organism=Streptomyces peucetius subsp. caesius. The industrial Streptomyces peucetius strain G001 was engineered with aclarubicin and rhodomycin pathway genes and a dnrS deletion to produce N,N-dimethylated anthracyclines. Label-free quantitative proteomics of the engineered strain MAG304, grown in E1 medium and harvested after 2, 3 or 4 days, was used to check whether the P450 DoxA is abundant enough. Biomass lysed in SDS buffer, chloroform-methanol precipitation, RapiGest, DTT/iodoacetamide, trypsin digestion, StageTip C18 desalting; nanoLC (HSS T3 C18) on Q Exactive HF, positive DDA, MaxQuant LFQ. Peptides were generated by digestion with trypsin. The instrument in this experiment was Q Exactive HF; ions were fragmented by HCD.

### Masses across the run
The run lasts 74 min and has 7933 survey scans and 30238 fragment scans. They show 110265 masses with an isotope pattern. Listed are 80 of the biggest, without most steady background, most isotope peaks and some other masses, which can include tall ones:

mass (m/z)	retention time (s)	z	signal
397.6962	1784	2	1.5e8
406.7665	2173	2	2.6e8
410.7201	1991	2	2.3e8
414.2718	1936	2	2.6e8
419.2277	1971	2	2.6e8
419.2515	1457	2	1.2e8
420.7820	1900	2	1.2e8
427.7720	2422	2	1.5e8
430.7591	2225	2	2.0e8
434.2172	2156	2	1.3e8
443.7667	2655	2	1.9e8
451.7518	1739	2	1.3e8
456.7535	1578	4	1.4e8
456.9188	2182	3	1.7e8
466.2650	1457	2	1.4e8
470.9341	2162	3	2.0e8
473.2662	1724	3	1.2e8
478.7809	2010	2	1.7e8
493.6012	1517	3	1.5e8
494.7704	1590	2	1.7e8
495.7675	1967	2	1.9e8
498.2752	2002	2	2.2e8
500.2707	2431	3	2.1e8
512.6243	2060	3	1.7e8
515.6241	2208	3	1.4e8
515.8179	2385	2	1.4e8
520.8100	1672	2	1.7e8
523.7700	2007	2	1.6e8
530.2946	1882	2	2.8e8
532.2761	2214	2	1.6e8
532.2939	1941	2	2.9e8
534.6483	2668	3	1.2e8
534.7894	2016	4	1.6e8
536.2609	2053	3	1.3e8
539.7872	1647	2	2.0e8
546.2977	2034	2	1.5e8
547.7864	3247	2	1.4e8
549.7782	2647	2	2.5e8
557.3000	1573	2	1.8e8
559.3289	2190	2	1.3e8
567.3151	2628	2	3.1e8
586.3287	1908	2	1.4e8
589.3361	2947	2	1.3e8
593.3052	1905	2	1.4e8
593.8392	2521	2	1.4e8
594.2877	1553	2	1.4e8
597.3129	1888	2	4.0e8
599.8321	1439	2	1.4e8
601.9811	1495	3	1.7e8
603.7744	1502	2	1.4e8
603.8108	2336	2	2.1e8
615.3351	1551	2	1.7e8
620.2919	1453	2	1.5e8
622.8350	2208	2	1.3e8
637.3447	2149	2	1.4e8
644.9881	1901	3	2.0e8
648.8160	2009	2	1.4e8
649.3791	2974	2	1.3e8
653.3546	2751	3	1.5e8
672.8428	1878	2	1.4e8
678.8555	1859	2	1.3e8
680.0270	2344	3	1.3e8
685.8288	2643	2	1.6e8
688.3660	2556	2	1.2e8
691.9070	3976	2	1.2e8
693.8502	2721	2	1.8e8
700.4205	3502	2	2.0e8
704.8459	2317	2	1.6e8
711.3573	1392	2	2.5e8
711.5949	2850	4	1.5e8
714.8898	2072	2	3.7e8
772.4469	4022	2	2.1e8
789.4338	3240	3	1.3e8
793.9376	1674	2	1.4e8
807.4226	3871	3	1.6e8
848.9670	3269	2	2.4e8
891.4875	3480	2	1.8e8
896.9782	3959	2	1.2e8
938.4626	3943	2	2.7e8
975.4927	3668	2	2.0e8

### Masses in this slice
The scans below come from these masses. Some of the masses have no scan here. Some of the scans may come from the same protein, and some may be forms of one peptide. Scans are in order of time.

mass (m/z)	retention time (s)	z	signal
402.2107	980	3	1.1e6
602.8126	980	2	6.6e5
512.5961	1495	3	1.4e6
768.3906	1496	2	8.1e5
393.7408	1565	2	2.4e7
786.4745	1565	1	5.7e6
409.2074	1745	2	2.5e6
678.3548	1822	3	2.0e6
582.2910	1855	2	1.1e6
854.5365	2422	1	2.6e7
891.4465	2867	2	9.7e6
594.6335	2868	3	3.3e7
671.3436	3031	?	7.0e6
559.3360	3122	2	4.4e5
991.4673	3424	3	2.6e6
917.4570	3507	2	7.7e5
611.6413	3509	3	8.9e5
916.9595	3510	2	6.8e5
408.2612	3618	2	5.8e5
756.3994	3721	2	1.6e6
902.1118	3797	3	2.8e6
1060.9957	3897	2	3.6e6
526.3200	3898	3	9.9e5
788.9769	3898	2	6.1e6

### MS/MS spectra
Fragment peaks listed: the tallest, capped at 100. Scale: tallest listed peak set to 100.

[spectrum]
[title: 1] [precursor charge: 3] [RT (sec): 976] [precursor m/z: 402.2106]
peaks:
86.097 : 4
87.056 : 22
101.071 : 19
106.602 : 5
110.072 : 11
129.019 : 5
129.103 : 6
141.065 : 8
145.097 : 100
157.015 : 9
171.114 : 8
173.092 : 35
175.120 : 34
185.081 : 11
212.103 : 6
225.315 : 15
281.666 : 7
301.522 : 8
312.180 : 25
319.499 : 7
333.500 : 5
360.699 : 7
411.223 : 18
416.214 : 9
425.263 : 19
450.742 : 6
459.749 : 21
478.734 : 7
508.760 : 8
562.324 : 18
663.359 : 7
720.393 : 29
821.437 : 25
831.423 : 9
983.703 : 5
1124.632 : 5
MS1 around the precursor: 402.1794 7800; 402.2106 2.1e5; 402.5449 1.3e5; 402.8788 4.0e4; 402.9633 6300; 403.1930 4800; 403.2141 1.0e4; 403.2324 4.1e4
Match: TANPTGTHIHR - 99%
Peaks accounted for: 86.097 (imm. L/I) | 87.056 (imm. N) | 110.072 (imm. H) | 145.097 (a2) | 173.092 (b2) | 175.120 (y1) | 212.103 (internal NP) | 281.666 (y4 2+) | 312.180 (y2) | 360.699 (y6 2+) | 411.223 (y7 2+) | 425.263 (y3) | 450.742 (y8-H2O 2+) | 459.749 (y8 2+) | 562.324 (y4) | 720.393 (y6) | 821.437 (y7)

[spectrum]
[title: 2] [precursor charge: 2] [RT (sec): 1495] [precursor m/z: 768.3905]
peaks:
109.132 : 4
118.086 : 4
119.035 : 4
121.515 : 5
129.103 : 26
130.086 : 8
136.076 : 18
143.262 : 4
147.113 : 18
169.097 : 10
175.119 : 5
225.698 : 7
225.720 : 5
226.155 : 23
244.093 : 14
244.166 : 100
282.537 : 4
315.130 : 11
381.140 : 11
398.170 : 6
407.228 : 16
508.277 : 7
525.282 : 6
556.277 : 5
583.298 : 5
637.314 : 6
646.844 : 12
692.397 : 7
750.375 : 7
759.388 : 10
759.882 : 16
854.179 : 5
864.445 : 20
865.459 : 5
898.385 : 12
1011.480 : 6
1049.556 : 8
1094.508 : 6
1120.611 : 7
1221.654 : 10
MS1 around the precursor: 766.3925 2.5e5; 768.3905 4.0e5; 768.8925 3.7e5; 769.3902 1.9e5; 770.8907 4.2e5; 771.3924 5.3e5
Match: QDATAK(cam)GDAITYPK - 75%
Source protein: ABC transporter substrate-binding protein (OGH68_25845, A0ABY6IC16), if the peptide is right
Peaks accounted for: 129.103 (y1-H2O) | 130.086 (y1-NH3) | 136.076 (imm. Y) | 147.113 (y1) | 226.155 (y2-H2O) | 244.093 (b2) | 244.166 (y2) | 315.130 (b3) | 398.170 (b4-H2O) | 407.228 (y3) | 508.277 (y4) | 525.282 (y9 2+) | 556.277 (b11-H2O 2+) | 646.844 (y12 2+) | 692.397 (y6) | 759.388 (prec-H2O 2+) | 759.882 (prec-NH3 2+) | 864.445 (y8) | 898.385 (b9-NH3) | 1011.480 (b10-NH3) | 1049.556 (y9) | 1221.654 (y11)

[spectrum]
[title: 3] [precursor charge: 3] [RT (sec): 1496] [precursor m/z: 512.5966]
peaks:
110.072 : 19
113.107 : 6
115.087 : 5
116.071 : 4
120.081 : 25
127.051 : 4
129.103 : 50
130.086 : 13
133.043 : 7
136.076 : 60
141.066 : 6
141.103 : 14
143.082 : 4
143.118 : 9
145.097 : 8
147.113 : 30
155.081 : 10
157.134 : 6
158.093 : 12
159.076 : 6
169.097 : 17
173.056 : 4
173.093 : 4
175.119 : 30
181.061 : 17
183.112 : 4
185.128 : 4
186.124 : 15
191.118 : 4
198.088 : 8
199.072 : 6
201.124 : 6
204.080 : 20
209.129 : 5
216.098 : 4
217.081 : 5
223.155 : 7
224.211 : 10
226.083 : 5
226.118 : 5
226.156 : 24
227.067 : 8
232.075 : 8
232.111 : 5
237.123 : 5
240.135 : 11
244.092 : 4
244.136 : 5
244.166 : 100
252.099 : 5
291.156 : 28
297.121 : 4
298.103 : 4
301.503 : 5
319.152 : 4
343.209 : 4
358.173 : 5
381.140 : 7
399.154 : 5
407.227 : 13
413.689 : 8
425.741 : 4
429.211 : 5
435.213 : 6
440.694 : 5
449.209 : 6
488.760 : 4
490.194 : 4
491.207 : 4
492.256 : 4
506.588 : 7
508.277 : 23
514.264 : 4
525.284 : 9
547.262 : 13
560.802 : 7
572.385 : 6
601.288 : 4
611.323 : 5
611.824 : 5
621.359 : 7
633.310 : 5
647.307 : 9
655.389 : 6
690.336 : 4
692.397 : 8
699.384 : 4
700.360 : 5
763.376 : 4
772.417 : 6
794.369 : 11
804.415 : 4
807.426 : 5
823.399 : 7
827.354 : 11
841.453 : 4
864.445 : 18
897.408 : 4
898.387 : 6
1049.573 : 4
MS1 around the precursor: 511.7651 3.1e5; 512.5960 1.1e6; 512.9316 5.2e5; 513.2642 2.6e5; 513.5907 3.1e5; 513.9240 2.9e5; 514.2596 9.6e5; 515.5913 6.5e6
Match: QDATAK(cam)GDAITYPK - 75%
Source protein: ABC transporter substrate-binding protein (OGH68_25845, A0ABY6IC16), if the peptide is right
Peaks accounted for: 129.103 (y1-H2O) | 130.086 (y1-NH3) | 136.076 (imm. Y) | 147.113 (y1) | 216.098 (a2) | 226.083 (b2-H2O) | 226.156 (y2-H2O) | 227.067 (b2-NH3) | 244.092 (b2) | 244.166 (y2) | 297.121 (b3-H2O) | 298.103 (b3-NH3) | 358.173 (internal K(cam)GD) | 399.154 (b4-NH3) | 407.227 (y3) | 413.689 (b8-H2O 2+) | 429.211 (internal AK(cam)GD) | 449.209 (b9-H2O 2+) | 506.588 (prec-H2O 3+) | 508.277 (y4) | 525.284 (y9 2+) | 560.802 (y10 2+) | 611.323 (y11 2+) | 611.824 (y11 2+ M+1) | 621.359 (y5) | 692.397 (y6) | 807.426 (y7) | 827.354 (b8-NH3) | 864.445 (y8) | 897.408 (b9-H2O) | 898.387 (b9-NH3) | 1049.573 (y9)

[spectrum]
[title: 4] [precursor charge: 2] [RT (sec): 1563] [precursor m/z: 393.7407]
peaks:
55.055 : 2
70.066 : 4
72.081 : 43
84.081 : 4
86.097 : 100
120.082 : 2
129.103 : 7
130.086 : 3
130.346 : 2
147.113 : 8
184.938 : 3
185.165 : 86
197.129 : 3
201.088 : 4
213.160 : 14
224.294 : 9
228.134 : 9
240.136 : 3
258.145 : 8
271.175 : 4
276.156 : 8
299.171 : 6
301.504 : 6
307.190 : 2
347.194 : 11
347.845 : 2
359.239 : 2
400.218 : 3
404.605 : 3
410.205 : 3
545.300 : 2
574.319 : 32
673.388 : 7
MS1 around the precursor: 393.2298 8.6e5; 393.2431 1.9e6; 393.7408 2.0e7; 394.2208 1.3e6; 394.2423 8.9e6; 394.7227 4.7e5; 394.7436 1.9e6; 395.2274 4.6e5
Match: LVGGLAEK - 99%
Source protein: ABC transporter substrate-binding protein (OGH68_25845, A0ABY6IC16)
Peaks accounted for: 72.081 (imm. V) | 84.081 (imm. K-NH3) | 86.097 (imm. L/I) | 129.103 (y1-H2O) | 130.086 (y1-NH3) | 147.113 (y1) | 185.165 (a2) | 201.088 (internal AE) | 213.160 (b2) | 228.134 (internal GGL) | 258.145 (y2-H2O) | 276.156 (y2) | 299.171 (internal GGLA) | 347.194 (y3) | 574.319 (y6) | 673.388 (y7)

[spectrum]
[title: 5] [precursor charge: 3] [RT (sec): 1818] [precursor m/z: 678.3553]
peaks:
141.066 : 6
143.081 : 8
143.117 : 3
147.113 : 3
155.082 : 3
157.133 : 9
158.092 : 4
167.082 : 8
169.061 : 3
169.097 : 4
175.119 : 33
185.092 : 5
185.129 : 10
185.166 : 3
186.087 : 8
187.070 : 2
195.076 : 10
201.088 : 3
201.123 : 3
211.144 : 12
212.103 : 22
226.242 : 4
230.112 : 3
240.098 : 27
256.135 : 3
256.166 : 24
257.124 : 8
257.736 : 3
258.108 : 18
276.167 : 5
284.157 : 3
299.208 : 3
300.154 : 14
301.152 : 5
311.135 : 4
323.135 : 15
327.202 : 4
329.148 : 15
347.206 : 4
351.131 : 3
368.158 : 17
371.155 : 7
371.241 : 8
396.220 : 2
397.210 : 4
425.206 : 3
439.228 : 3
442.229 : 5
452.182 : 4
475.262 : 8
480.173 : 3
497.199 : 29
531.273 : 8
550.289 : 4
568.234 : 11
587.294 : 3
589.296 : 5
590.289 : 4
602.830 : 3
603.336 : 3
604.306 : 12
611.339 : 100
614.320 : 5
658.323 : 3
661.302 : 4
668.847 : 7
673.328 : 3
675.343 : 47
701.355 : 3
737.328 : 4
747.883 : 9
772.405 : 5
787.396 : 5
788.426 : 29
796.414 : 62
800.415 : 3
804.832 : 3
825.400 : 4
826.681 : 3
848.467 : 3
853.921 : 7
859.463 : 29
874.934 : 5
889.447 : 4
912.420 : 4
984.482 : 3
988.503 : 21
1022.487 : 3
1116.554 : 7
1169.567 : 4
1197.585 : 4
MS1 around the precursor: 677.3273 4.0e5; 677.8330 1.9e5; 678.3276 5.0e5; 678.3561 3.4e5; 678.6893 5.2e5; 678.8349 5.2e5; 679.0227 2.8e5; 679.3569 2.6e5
Match: AALADPSADPASTGPPRPVSR - 90%
Source protein: Transmembrane protein (OGH68_18385, A0ABY6I8B6)
Peaks accounted for: 143.081 (b2) | 158.092 (y1-NH3) | 175.119 (y1) | 256.166 (b3) | 299.208 (a4) | 300.154 (internal LAD) | 327.202 (b4) | 371.155 (internal ADPS) | 397.210 (internal LADP) | 442.229 (b5) | 475.262 (y9-NH3 2+) | 602.830 (y12-NH3 2+) | 603.336 (y12-NH3 2+ M+1) | 611.339 (y12 2+) | 668.847 (y13 2+) | 747.883 (y15 2+) | 796.414 (y16 2+) | 848.467 (y8-NH3) | 853.921 (y17 2+) | 889.447 (y18 2+)

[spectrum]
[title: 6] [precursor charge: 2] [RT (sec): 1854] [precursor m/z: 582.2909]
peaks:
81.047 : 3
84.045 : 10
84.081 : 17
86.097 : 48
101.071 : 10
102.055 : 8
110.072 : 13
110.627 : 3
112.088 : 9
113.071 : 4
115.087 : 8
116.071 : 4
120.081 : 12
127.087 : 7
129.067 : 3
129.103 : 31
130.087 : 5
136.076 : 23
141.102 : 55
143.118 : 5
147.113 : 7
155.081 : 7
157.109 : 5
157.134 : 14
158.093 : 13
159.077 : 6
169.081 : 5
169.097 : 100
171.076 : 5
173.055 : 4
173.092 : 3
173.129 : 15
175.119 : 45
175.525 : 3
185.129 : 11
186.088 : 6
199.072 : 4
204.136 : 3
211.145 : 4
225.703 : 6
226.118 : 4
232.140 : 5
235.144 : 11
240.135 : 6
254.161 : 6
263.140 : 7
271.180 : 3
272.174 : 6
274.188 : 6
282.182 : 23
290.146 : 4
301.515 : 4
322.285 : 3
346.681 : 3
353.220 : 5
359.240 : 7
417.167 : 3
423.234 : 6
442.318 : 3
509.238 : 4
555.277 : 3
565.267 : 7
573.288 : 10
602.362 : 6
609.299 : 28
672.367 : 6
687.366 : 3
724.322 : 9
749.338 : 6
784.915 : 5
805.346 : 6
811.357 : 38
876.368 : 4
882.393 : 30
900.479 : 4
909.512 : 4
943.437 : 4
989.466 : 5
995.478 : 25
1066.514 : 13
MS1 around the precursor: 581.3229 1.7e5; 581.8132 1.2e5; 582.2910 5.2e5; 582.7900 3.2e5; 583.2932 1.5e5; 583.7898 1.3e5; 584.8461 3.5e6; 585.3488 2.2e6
Match: PALASDGETFR - 99%
Source protein: ABC transporter substrate-binding protein (OGH68_25845, A0ABY6IC16)
Peaks accounted for: 84.045 (imm. E-H2O) | 86.097 (imm. L/I) | 102.055 (imm. E) | 112.088 (imm. R-NH3) | 120.081 (imm. F) | 141.102 (a2) | 157.109 (y1-H2O) | 157.134 (internal AL-CO) | 158.093 (y1-NH3) | 159.077 (internal AS) | 169.097 (b2) | 173.055 (internal DG) | 175.119 (y1) | 185.129 (internal AL) | 282.182 (b3) | 353.220 (b4) | 423.234 (y3) | 555.277 (b6) | 573.288 (prec-H2O 2+) | 609.299 (y5) | 724.322 (y6) | 811.357 (y7) | 882.393 (y8) | 989.466 (b10) | 995.478 (y9) | 1066.514 (y10)

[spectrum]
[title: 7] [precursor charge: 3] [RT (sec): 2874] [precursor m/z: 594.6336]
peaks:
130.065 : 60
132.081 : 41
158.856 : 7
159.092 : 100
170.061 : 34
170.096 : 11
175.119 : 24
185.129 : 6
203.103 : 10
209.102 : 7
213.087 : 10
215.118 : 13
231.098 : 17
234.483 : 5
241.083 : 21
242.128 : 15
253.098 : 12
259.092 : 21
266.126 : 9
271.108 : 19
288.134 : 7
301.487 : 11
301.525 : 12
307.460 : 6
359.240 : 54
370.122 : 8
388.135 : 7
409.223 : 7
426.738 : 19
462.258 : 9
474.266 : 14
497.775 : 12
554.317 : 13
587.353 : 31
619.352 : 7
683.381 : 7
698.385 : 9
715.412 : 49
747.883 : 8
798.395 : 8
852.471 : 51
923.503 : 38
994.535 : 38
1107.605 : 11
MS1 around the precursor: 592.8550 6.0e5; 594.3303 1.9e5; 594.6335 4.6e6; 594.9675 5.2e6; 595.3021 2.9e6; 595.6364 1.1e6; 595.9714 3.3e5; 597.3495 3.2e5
Match: WTEEELAAHQLDALR - 99%
Peaks accounted for: 159.092 (imm. W) | 175.119 (y1) | 185.129 (internal LA) | 203.103 (internal TE-CO) | 209.102 (internal AH) | 213.087 (internal TE-H2O) | 231.098 (internal TE) | 241.083 (internal EE-H2O) | 259.092 (internal EE) | 266.126 (internal HQ) | 288.134 (b2) | 359.240 (y3) | 370.122 (internal EEE-H2O) | 388.135 (internal EEE) | 426.738 (y7 2+) | 462.258 (y8 2+) | 474.266 (y4) | 497.775 (y9 2+) | 554.317 (y10 2+) | 587.353 (y5) | 698.385 (y6-NH3) | 715.412 (y6) | 747.883 (y13 2+) | 798.395 (y14 2+) | 852.471 (y7) | 923.503 (y8) | 994.535 (y9)

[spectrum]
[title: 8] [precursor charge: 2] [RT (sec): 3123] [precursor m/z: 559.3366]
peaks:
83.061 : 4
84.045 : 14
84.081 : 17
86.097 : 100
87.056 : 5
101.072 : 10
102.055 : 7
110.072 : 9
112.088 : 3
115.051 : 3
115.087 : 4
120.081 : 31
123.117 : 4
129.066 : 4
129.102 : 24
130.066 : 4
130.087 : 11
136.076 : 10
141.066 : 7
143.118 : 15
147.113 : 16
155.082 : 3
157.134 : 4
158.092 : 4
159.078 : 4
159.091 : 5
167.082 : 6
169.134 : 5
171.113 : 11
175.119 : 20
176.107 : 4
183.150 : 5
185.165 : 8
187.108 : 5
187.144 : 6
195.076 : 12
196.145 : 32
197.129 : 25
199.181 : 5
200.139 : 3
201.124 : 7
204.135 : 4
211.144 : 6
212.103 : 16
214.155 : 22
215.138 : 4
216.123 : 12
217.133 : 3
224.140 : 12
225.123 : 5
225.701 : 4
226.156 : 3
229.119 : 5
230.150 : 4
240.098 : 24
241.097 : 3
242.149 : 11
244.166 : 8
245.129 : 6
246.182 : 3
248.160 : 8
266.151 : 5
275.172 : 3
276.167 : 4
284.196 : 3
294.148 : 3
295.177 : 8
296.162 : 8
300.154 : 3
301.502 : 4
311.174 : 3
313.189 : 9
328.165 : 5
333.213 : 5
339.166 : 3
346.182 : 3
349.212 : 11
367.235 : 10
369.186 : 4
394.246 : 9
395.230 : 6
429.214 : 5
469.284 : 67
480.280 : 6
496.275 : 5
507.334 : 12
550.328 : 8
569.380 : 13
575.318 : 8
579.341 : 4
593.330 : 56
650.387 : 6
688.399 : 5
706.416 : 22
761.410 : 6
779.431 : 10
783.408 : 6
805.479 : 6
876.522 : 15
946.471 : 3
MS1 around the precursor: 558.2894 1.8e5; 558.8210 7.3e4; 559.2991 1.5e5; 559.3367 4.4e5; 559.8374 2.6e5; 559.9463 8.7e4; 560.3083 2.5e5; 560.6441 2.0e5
Match: QLAVLPFTTK - 99%
Peaks accounted for: 84.045 (imm. Q-NH3) | 84.081 (imm. K-NH3) | 86.097 (imm. L/I) | 101.072 (a1) | 120.081 (imm. F) | 129.102 (y1-H2O) | 130.087 (y1-NH3) | 143.118 (internal AV-CO) | 147.113 (y1) | 171.113 (internal AV) | 183.150 (internal LP-CO) | 211.144 (internal LP) | 214.155 (a2) | 217.133 (internal PF-CO) | 224.140 (b2-H2O) | 225.123 (b2-NH3) | 230.150 (y2-H2O) | 242.149 (b2) | 245.129 (internal PF) | 248.160 (y2) | 284.196 (internal LAV) | 295.177 (b3-H2O) | 296.162 (b3-NH3) | 313.189 (b3) | 349.212 (y3) | 394.246 (b4-H2O) | 395.230 (b4-NH3) | 496.275 (y4) | 507.334 (b5-H2O) | 550.328 (prec-H2O 2+) | 575.318 (y5-H2O) | 593.330 (y5) | 688.399 (y6-H2O) | 706.416 (y6) | 805.479 (y7) | 876.522 (y8)

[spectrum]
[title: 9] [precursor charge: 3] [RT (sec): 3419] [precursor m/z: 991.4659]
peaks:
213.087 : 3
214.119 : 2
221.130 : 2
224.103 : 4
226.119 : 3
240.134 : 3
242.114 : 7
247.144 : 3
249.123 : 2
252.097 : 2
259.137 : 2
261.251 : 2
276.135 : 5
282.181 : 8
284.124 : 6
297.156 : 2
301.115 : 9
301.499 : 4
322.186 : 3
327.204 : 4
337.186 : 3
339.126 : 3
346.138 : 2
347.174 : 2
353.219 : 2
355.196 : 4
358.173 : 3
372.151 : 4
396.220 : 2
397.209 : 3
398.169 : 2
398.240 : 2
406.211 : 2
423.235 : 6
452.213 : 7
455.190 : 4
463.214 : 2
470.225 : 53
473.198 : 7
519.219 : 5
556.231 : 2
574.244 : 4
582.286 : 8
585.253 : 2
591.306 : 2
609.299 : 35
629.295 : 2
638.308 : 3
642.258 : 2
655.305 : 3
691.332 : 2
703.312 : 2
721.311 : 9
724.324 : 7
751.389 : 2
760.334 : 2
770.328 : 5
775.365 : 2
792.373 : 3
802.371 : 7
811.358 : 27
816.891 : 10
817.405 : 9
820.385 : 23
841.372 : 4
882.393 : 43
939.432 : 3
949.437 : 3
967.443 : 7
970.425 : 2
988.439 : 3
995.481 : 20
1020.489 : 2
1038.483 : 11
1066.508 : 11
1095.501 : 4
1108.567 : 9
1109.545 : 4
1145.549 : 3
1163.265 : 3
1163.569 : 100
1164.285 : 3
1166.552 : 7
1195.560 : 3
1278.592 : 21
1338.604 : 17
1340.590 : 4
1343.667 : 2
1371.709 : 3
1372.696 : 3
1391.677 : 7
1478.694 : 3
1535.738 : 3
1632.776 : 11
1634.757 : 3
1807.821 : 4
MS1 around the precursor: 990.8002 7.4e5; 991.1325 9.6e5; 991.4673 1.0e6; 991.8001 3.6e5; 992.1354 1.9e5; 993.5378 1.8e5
Match: GGDKDTFVFAGAGDPGSLDPALASDGETFR as its M+2 isotope - 99%
Source protein: ABC transporter substrate-binding protein (OGH68_25845, A0ABY6IC16)
Peaks accounted for: 213.087 (internal DP) | 221.130 (internal TF-CO) | 224.103 (internal PGS-H2O) | 242.114 (internal PGS) | 247.144 (internal FV) | 249.123 (internal TF) | 276.135 (internal FAG) | 282.181 (internal PAL) | 284.124 (internal DPA) | 301.115 (internal GAGD) | 322.186 (y2) | 353.219 (internal PALA) | 355.196 (internal PGSL) | 358.173 (b4) | 397.209 (internal LDPA) | 406.211 (y3-NH3) | 423.235 (y3) | 455.190 (b5-H2O) | 463.214 (internal DTFV) | 470.225 (internal PGSLD) | 473.198 (b5) | 556.231 (b6-H2O) | 574.244 (b6) | 582.286 (y11 2+) | 609.299 (y5) | 703.312 (b7-H2O) | 721.311 (b7) | 724.324 (y6) | 802.371 (b8-H2O) | 811.358 (y7) | 816.891 (y16 2+) | 820.385 (b8) | 882.393 (y8) | 949.437 (b9-H2O) | 967.443 (b9) | 988.439 (b21 2+) | 995.481 (y9) | 1020.489 (b10-H2O) | 1038.483 (b10) | 1066.508 (y10) | 1095.501 (b11) | 1145.549 (y11-H2O) | 1163.569 (y11) | 1166.552 (b12) | 1278.592 (y12) | 1338.604 (b14) | 1391.677 (y13) | 1478.694 (y14) | 1535.738 (y15) | 1632.776 (y16) | 1807.821 (b19)

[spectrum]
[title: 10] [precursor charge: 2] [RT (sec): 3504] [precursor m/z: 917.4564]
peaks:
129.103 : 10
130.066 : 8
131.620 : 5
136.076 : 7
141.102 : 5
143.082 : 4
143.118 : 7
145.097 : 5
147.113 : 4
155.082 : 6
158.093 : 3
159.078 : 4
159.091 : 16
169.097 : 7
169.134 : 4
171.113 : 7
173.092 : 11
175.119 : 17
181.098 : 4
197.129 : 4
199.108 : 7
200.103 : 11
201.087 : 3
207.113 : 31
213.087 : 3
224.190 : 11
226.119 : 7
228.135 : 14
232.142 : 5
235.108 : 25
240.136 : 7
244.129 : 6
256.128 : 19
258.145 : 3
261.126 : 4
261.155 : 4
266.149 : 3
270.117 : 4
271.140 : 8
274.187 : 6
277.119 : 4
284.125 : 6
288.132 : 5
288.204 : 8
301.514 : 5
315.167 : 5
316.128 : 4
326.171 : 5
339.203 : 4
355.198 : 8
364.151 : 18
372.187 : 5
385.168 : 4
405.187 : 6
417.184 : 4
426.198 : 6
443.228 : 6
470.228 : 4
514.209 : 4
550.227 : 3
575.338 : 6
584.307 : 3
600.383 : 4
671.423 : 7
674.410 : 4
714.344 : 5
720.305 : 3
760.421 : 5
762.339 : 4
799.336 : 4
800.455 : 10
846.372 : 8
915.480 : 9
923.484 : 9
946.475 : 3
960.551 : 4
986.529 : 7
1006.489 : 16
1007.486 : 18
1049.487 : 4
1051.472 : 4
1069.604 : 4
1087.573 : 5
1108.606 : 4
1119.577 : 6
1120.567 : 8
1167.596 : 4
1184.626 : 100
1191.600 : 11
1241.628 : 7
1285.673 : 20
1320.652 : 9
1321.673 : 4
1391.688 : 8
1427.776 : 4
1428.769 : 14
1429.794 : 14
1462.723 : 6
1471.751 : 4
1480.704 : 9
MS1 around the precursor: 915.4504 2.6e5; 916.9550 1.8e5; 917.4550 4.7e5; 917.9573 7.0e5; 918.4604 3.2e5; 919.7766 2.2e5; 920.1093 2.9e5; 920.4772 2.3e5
Match: TAAQAAEAIGC(cam)DVSEIVK as its M+1 isotope - 90%
Peaks accounted for: 129.103 (y1-H2O) | 145.097 (a2) | 147.113 (y1) | 155.082 (b2-H2O) | 173.092 (b2) | 226.119 (b3-H2O) | 244.129 (b3) | 372.187 (b4) | 426.198 (b5-NH3) | 443.228 (b5) | 575.338 (y5) | 674.410 (y6) | 714.344 (b8) | 1006.489 (y9) | 1007.486 (y9 M+1) | 1119.577 (y10)

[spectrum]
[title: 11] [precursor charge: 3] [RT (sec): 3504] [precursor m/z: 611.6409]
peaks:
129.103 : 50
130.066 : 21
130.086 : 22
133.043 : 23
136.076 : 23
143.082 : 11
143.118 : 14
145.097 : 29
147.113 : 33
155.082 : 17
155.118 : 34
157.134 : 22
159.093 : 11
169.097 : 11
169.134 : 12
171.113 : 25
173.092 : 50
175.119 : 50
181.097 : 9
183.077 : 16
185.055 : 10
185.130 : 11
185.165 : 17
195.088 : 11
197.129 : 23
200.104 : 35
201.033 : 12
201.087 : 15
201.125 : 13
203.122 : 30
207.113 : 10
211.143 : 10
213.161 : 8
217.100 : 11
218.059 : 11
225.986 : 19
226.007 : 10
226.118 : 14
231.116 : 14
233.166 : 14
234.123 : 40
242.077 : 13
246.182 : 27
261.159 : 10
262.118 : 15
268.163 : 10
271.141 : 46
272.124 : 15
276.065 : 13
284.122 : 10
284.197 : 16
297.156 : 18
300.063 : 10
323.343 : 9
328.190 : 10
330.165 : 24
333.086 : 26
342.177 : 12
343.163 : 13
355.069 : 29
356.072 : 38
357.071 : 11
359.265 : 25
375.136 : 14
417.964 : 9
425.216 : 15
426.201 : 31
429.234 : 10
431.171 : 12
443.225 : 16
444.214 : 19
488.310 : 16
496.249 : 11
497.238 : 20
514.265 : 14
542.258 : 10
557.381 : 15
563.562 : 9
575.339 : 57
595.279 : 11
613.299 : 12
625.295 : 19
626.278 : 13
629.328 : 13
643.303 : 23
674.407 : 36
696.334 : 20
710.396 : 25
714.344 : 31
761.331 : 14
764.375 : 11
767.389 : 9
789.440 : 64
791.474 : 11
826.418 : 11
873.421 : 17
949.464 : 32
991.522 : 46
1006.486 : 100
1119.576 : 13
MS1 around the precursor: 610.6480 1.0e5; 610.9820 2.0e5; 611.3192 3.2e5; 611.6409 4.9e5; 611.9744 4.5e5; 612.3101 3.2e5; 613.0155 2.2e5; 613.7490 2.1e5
Match: TAAQAAEAIGC(cam)DVSEIVK - 99%
Peaks accounted for: 129.103 (y1-H2O) | 130.086 (y1-NH3) | 133.043 (imm. C(cam)) | 145.097 (a2) | 147.113 (y1) | 155.082 (b2-H2O) | 173.092 (b2) | 226.118 (b3-H2O) | 246.182 (y2) | 271.141 (internal AAQ) | 272.124 (internal AAE) | 330.165 (internal SEI) | 333.086 (internal GC(cam)D) | 342.177 (internal AAQA) | 343.163 (internal AAEA) | 359.265 (y3) | 375.136 (internal C(cam)DV) | 425.216 (b5-H2O) | 426.201 (b5-NH3) | 429.234 (internal VSEI) | 443.225 (b5) | 488.310 (y4) | 496.249 (b6-H2O) | 497.238 (b6-NH3) | 514.265 (b6) | 575.339 (y5) | 625.295 (b7-H2O) | 626.278 (b7-NH3) | 643.303 (b7) | 674.407 (y6) | 696.334 (b8-H2O) | 714.344 (b8) | 789.440 (y7) | 949.464 (y8) | 1006.486 (y9) | 1119.576 (y10)

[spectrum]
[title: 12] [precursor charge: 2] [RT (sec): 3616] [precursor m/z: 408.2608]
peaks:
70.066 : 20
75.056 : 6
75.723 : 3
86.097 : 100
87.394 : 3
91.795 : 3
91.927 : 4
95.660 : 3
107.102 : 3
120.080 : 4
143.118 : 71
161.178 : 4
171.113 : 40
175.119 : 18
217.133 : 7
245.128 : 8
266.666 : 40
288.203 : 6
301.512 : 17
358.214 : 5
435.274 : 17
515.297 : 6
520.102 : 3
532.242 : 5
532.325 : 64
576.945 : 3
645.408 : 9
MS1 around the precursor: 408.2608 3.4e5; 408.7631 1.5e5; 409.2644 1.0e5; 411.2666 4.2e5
Match: GILPFLR - 90% / GLLPFLR - 10%
Leucine and isoleucine cannot be told apart here.
Source protein: Transmembrane protein (OGH68_18385, A0ABY6I8B6)
Fragments explained for the leading candidate: 70.066 (imm. P) | 86.097 (imm. L/I) | 120.080 (imm. F) | 143.118 (a2) | 171.113 (b2) | 175.119 (y1) | 217.133 (internal PF-CO) | 245.128 (internal PF) | 266.666 (y4 2+) | 288.203 (y2) | 358.214 (internal LPF) | 435.274 (y3) | 515.297 (y4-NH3) | 532.325 (y4) | 645.408 (y5)

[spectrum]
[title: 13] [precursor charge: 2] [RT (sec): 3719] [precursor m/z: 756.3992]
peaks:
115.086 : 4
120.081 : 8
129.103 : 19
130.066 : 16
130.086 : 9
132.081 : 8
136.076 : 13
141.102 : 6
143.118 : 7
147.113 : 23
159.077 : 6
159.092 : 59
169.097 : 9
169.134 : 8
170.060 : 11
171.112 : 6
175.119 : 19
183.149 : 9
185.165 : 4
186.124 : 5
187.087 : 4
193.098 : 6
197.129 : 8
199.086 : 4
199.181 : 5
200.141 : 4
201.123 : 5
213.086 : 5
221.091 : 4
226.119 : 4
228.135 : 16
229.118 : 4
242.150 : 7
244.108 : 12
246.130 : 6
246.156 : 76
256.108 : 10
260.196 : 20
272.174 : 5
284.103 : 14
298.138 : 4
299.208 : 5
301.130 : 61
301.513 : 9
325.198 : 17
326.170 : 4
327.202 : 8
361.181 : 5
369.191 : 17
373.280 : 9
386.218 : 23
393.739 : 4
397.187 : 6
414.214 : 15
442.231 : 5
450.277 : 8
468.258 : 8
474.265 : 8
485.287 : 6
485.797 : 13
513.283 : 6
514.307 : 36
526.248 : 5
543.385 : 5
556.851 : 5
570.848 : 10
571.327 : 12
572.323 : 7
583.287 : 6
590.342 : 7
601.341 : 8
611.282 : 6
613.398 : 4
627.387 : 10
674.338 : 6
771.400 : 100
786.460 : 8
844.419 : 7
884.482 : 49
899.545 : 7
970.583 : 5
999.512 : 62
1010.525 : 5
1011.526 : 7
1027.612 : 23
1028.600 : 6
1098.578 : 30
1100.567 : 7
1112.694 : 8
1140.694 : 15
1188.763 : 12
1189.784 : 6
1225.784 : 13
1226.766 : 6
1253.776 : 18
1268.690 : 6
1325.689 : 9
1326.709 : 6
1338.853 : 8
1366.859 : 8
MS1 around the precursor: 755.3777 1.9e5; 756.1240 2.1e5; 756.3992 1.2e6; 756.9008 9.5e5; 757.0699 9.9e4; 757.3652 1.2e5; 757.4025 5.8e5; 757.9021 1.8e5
Match: WGGLVDLPAELDAR - 99%
Peaks accounted for: 141.102 (internal PA-CO) | 143.118 (internal GL-CO) | 159.092 (imm. W) | 169.097 (internal PA) | 171.112 (internal GL) | 175.119 (y1) | 201.123 (internal DL-CO) | 228.135 (internal GGL) | 229.118 (internal DL) | 244.108 (b2) | 246.156 (y2) | 298.138 (internal PAE) | 301.130 (b3) | 326.170 (internal DLP) | 327.202 (internal GGLV) | 361.181 (y3) | 386.218 (a4) | 414.214 (b4) | 474.265 (y4) | 485.287 (a5) | 513.283 (b5) | 526.248 (internal PAELD) | 771.400 (y7) | 884.482 (y8) | 999.512 (y9) | 1098.578 (y10) | 1268.690 (y12)

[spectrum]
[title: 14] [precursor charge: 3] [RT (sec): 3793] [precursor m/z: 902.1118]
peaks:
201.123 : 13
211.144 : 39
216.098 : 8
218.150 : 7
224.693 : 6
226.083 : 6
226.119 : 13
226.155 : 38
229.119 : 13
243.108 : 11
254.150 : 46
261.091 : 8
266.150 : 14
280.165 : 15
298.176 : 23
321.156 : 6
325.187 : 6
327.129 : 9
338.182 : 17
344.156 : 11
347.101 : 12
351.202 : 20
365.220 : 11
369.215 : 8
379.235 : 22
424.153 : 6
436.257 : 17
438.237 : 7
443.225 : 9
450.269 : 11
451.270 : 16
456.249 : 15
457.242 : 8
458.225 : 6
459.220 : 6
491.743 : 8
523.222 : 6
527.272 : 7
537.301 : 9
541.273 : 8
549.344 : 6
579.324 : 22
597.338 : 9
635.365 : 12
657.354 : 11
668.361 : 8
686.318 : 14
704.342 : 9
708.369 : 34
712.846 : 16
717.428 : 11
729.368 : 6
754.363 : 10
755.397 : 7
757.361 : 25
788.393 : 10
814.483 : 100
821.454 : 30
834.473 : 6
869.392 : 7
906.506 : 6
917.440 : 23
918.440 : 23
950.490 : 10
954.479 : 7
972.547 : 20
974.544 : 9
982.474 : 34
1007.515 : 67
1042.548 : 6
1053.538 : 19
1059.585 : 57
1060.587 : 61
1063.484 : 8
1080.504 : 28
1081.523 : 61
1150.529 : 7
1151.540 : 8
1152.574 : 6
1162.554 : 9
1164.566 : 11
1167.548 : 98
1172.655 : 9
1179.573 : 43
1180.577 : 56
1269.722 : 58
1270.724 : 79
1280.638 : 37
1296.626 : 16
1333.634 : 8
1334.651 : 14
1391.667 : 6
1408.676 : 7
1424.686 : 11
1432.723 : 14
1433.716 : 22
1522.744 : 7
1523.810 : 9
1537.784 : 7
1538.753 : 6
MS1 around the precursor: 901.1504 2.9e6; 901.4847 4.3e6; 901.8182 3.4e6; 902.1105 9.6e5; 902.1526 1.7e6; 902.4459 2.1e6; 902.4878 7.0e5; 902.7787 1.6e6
Match: IDWDRAPQVTNQLC(cam)GEIEQLYR - 99%
Peaks accounted for: 201.123 (a2) | 229.119 (b2) | 321.156 (y2-NH3) | 325.187 (internal PQV) | 338.182 (y2) | 344.156 (internal TNQ) | 347.101 (internal C(cam)GE) | 451.270 (y3) | 457.242 (internal TNQL) | 491.743 (b8 2+) | 541.273 (b9 2+) | 579.324 (y4) | 686.318 (b5) | 704.342 (b12-NH3 2+) | 708.369 (y5) | 712.846 (b12 2+) | 729.368 (a6) | 757.361 (b6) | 821.454 (y6) | 869.392 (b15-NH3 2+) | 917.440 (y15-NH3 2+) | 950.490 (y7) | 954.479 (a8) | 982.474 (b8) | 1007.515 (y8) | 1063.484 (b18 2+) | 1081.523 (b9) | 1150.529 (y9-NH3) | 1151.540 (y9-NH3 M+1) | 1164.566 (b10-H2O) | 1167.548 (y9) | 1280.638 (y10) | 1296.626 (b11) | 1391.667 (y11-NH3) | 1408.676 (y11) | 1424.686 (b12) | 1522.744 (y12) | 1537.784 (b13)
Looks chimeric with: KANETIMEYVPGVPISASPPAIAFAK, charge 3, m/z 901.15; its peaks: 218.150 (y2) | 365.220 (y3) | 436.257 (y4) | 443.225 (b4) | 657.354 (b6) | 717.428 (y7) | 788.393 (b7) | 814.483 (y8) | 972.547 (y10) | 1059.585 (y11) | 1080.504 (b9) | 1179.573 (b10) | 1269.722 (y13)

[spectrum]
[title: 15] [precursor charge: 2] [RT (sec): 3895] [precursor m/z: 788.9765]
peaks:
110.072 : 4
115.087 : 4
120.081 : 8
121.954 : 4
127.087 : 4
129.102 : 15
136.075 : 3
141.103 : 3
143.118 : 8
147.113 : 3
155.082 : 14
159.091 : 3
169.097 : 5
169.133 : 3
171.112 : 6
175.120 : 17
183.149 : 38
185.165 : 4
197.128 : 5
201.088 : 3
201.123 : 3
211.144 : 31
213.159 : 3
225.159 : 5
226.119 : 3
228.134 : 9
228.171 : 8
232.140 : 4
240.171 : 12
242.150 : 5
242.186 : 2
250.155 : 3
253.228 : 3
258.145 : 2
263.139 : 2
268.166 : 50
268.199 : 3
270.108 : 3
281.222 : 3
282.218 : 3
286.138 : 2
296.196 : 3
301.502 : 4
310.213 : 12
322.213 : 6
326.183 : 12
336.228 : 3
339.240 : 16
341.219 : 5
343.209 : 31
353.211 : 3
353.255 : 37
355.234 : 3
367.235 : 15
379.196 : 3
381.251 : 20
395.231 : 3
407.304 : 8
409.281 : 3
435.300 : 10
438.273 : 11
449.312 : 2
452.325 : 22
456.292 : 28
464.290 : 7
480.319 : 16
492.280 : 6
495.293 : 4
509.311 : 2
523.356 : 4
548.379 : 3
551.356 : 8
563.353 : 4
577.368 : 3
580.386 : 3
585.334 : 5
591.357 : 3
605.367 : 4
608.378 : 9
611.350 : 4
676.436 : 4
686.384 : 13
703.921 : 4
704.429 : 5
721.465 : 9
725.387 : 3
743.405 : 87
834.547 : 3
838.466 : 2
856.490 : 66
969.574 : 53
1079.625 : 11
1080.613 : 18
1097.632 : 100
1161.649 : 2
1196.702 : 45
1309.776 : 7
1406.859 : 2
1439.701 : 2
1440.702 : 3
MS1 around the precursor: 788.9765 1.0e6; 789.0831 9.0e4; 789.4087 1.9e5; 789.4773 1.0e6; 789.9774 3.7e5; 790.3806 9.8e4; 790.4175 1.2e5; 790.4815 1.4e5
Match: LGPLVQLLGTELPAR - 99%
Peaks accounted for: 127.087 (internal GP-CO) | 141.103 (internal PA-CO) | 143.118 (a2) | 155.082 (internal GP) | 169.097 (internal PA) | 171.112 (b2) | 175.120 (y1) | 183.149 (internal PL-CO) | 185.165 (internal LV-CO) | 211.144 (internal PL) | 213.159 (internal LV) | 228.134 (internal VQ) | 240.171 (a3) | 242.150 (internal QL) | 250.155 (b3-H2O) | 268.166 (b3) | 310.213 (internal PLV) | 326.183 (y3-NH3) | 341.219 (internal LVQ) | 343.209 (y3) | 353.255 (a4) | 355.234 (internal QLL) | 367.235 (internal GPLV) | 381.251 (b4) | 438.273 (internal PLVQ) | 452.325 (a5) | 456.292 (y4) | 480.319 (b5) | 551.356 (internal PLVQL) | 580.386 (a6) | 585.334 (y5) | 591.357 (b6-NH3) | 608.378 (b6) | 686.384 (y6) | 703.921 (y13 2+) | 704.429 (b7-NH3) | 721.465 (b7) | 743.405 (y7) | 834.547 (b8) | 856.490 (y8) | 969.574 (y9) | 1079.625 (y10-H2O) | 1080.613 (y10-NH3) | 1097.632 (y10) | 1196.702 (y11) | 1309.776 (y12)

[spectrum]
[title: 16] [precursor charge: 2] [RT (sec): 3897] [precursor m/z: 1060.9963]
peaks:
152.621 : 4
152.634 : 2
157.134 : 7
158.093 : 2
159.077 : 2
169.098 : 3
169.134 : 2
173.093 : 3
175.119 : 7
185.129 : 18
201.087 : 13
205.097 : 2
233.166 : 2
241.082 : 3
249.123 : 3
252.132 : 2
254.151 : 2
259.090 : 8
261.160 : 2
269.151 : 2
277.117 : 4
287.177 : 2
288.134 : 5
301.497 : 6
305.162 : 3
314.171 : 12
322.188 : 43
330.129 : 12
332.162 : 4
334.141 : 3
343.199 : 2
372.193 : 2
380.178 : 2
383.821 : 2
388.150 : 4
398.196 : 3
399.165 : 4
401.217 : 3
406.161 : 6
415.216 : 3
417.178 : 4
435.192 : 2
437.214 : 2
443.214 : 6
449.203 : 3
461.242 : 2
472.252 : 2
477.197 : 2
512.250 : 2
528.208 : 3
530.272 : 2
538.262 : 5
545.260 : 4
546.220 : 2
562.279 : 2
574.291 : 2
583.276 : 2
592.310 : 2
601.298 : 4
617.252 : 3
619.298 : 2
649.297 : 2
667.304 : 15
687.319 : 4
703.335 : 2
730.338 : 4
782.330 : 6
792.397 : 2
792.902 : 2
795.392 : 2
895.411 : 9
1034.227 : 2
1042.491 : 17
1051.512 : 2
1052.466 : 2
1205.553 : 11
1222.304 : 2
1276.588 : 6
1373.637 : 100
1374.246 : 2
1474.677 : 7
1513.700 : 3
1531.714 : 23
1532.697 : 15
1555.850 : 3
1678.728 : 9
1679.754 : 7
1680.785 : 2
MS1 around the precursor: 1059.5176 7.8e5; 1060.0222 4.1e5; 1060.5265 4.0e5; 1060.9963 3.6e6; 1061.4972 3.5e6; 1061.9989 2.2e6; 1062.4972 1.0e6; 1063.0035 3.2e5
Match: LAEEFGTPAYFLDETDFR - 99%
Peaks accounted for: 157.134 (a2) | 158.093 (y1-NH3) | 159.077 (internal GT) | 169.098 (internal PA) | 173.093 (internal AE-CO) | 175.119 (y1) | 185.129 (b2) | 201.087 (internal AE) | 205.097 (internal FG) | 233.166 (internal FL-CO) | 241.082 (internal EE-H2O) | 249.123 (internal EF-CO) | 259.090 (internal EE) | 261.160 (internal FL) | 277.117 (internal EF) | 305.162 (y2-NH3) | 314.171 (b3) | 322.188 (y2) | 330.129 (internal AEE) | 332.162 (internal PAY) | 334.141 (internal EFG) | 388.150 (internal EEF-H2O) | 406.161 (internal EEF) | 415.216 (a4) | 437.214 (y3) | 443.214 (b4) | 477.197 (internal AEEF) | 538.262 (y4) | 592.310 (internal PAYFL) | 649.297 (y5-H2O) | 667.304 (y5) | 687.319 (y11 2+) | 730.338 (b7-H2O) | 782.330 (y6) | 895.411 (y7) | 1042.491 (y8) | 1205.553 (y9) | 1276.588 (y10) | 1373.637 (y11) | 1474.677 (y12) | 1513.700 (y13-H2O) | 1531.714 (y13)

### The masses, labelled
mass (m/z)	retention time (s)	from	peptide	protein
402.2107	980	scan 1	TANPTGTHIHR	-
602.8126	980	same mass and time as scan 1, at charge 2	TANPTGTHIHR	-
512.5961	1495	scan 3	QDATAK(cam)GDAITYPK (uncertain)	ABC transporter substrate-binding protein (A0ABY6IC16), if the peptide is right
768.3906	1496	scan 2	QDATAK(cam)GDAITYPK (uncertain)	ABC transporter substrate-binding protein (A0ABY6IC16), if the peptide is right
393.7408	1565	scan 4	LVGGLAEK	ABC transporter substrate-binding protein (A0ABY6IC16)
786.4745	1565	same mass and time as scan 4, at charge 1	LVGGLAEK	ABC transporter substrate-binding protein (A0ABY6IC16)
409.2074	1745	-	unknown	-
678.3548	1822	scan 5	AALADPSADPASTGPPRPVSR	Transmembrane protein (A0ABY6I8B6)
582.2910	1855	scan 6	PALASDGETFR	ABC transporter substrate-binding protein (A0ABY6IC16)
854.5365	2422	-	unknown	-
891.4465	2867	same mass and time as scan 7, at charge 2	WTEEELAAHQLDALR	-
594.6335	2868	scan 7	WTEEELAAHQLDALR	-
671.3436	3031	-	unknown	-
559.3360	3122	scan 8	QLAVLPFTTK	-
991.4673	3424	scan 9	GGDKDTFVFAGAGDPGSLDPALASDGETFR as its M+2 isotope	ABC transporter substrate-binding protein (A0ABY6IC16)
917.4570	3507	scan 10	TAAQAAEAIGC(cam)DVSEIVK as its M+1 isotope	-
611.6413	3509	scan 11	TAAQAAEAIGC(cam)DVSEIVK	-
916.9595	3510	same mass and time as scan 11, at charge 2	TAAQAAEAIGC(cam)DVSEIVK	-
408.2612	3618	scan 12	GILPFLR	Transmembrane protein (A0ABY6I8B6)
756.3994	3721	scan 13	WGGLVDLPAELDAR	-
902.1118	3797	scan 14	IDWDRAPQVTNQLC(cam)GEIEQLYR	-
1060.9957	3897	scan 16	LAEEFGTPAYFLDETDFR	-
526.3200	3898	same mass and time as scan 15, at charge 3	LGPLVQLLGTELPAR	-
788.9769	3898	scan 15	LGPLVQLLGTELPAR	-

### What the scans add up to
- Scans 4, 6 and 9: 3 peptides of ABC transporter substrate-binding protein (OGH68_25845, A0ABY6IC16). These scans cover residues 35-64 and 83-90 of its 555 residues. Scans 2 and 3 may belong here too.
- Scans 5 and 12: 2 peptides of Transmembrane protein (OGH68_18385, A0ABY6I8B6). These scans cover residues 205-232 of its 276 residues.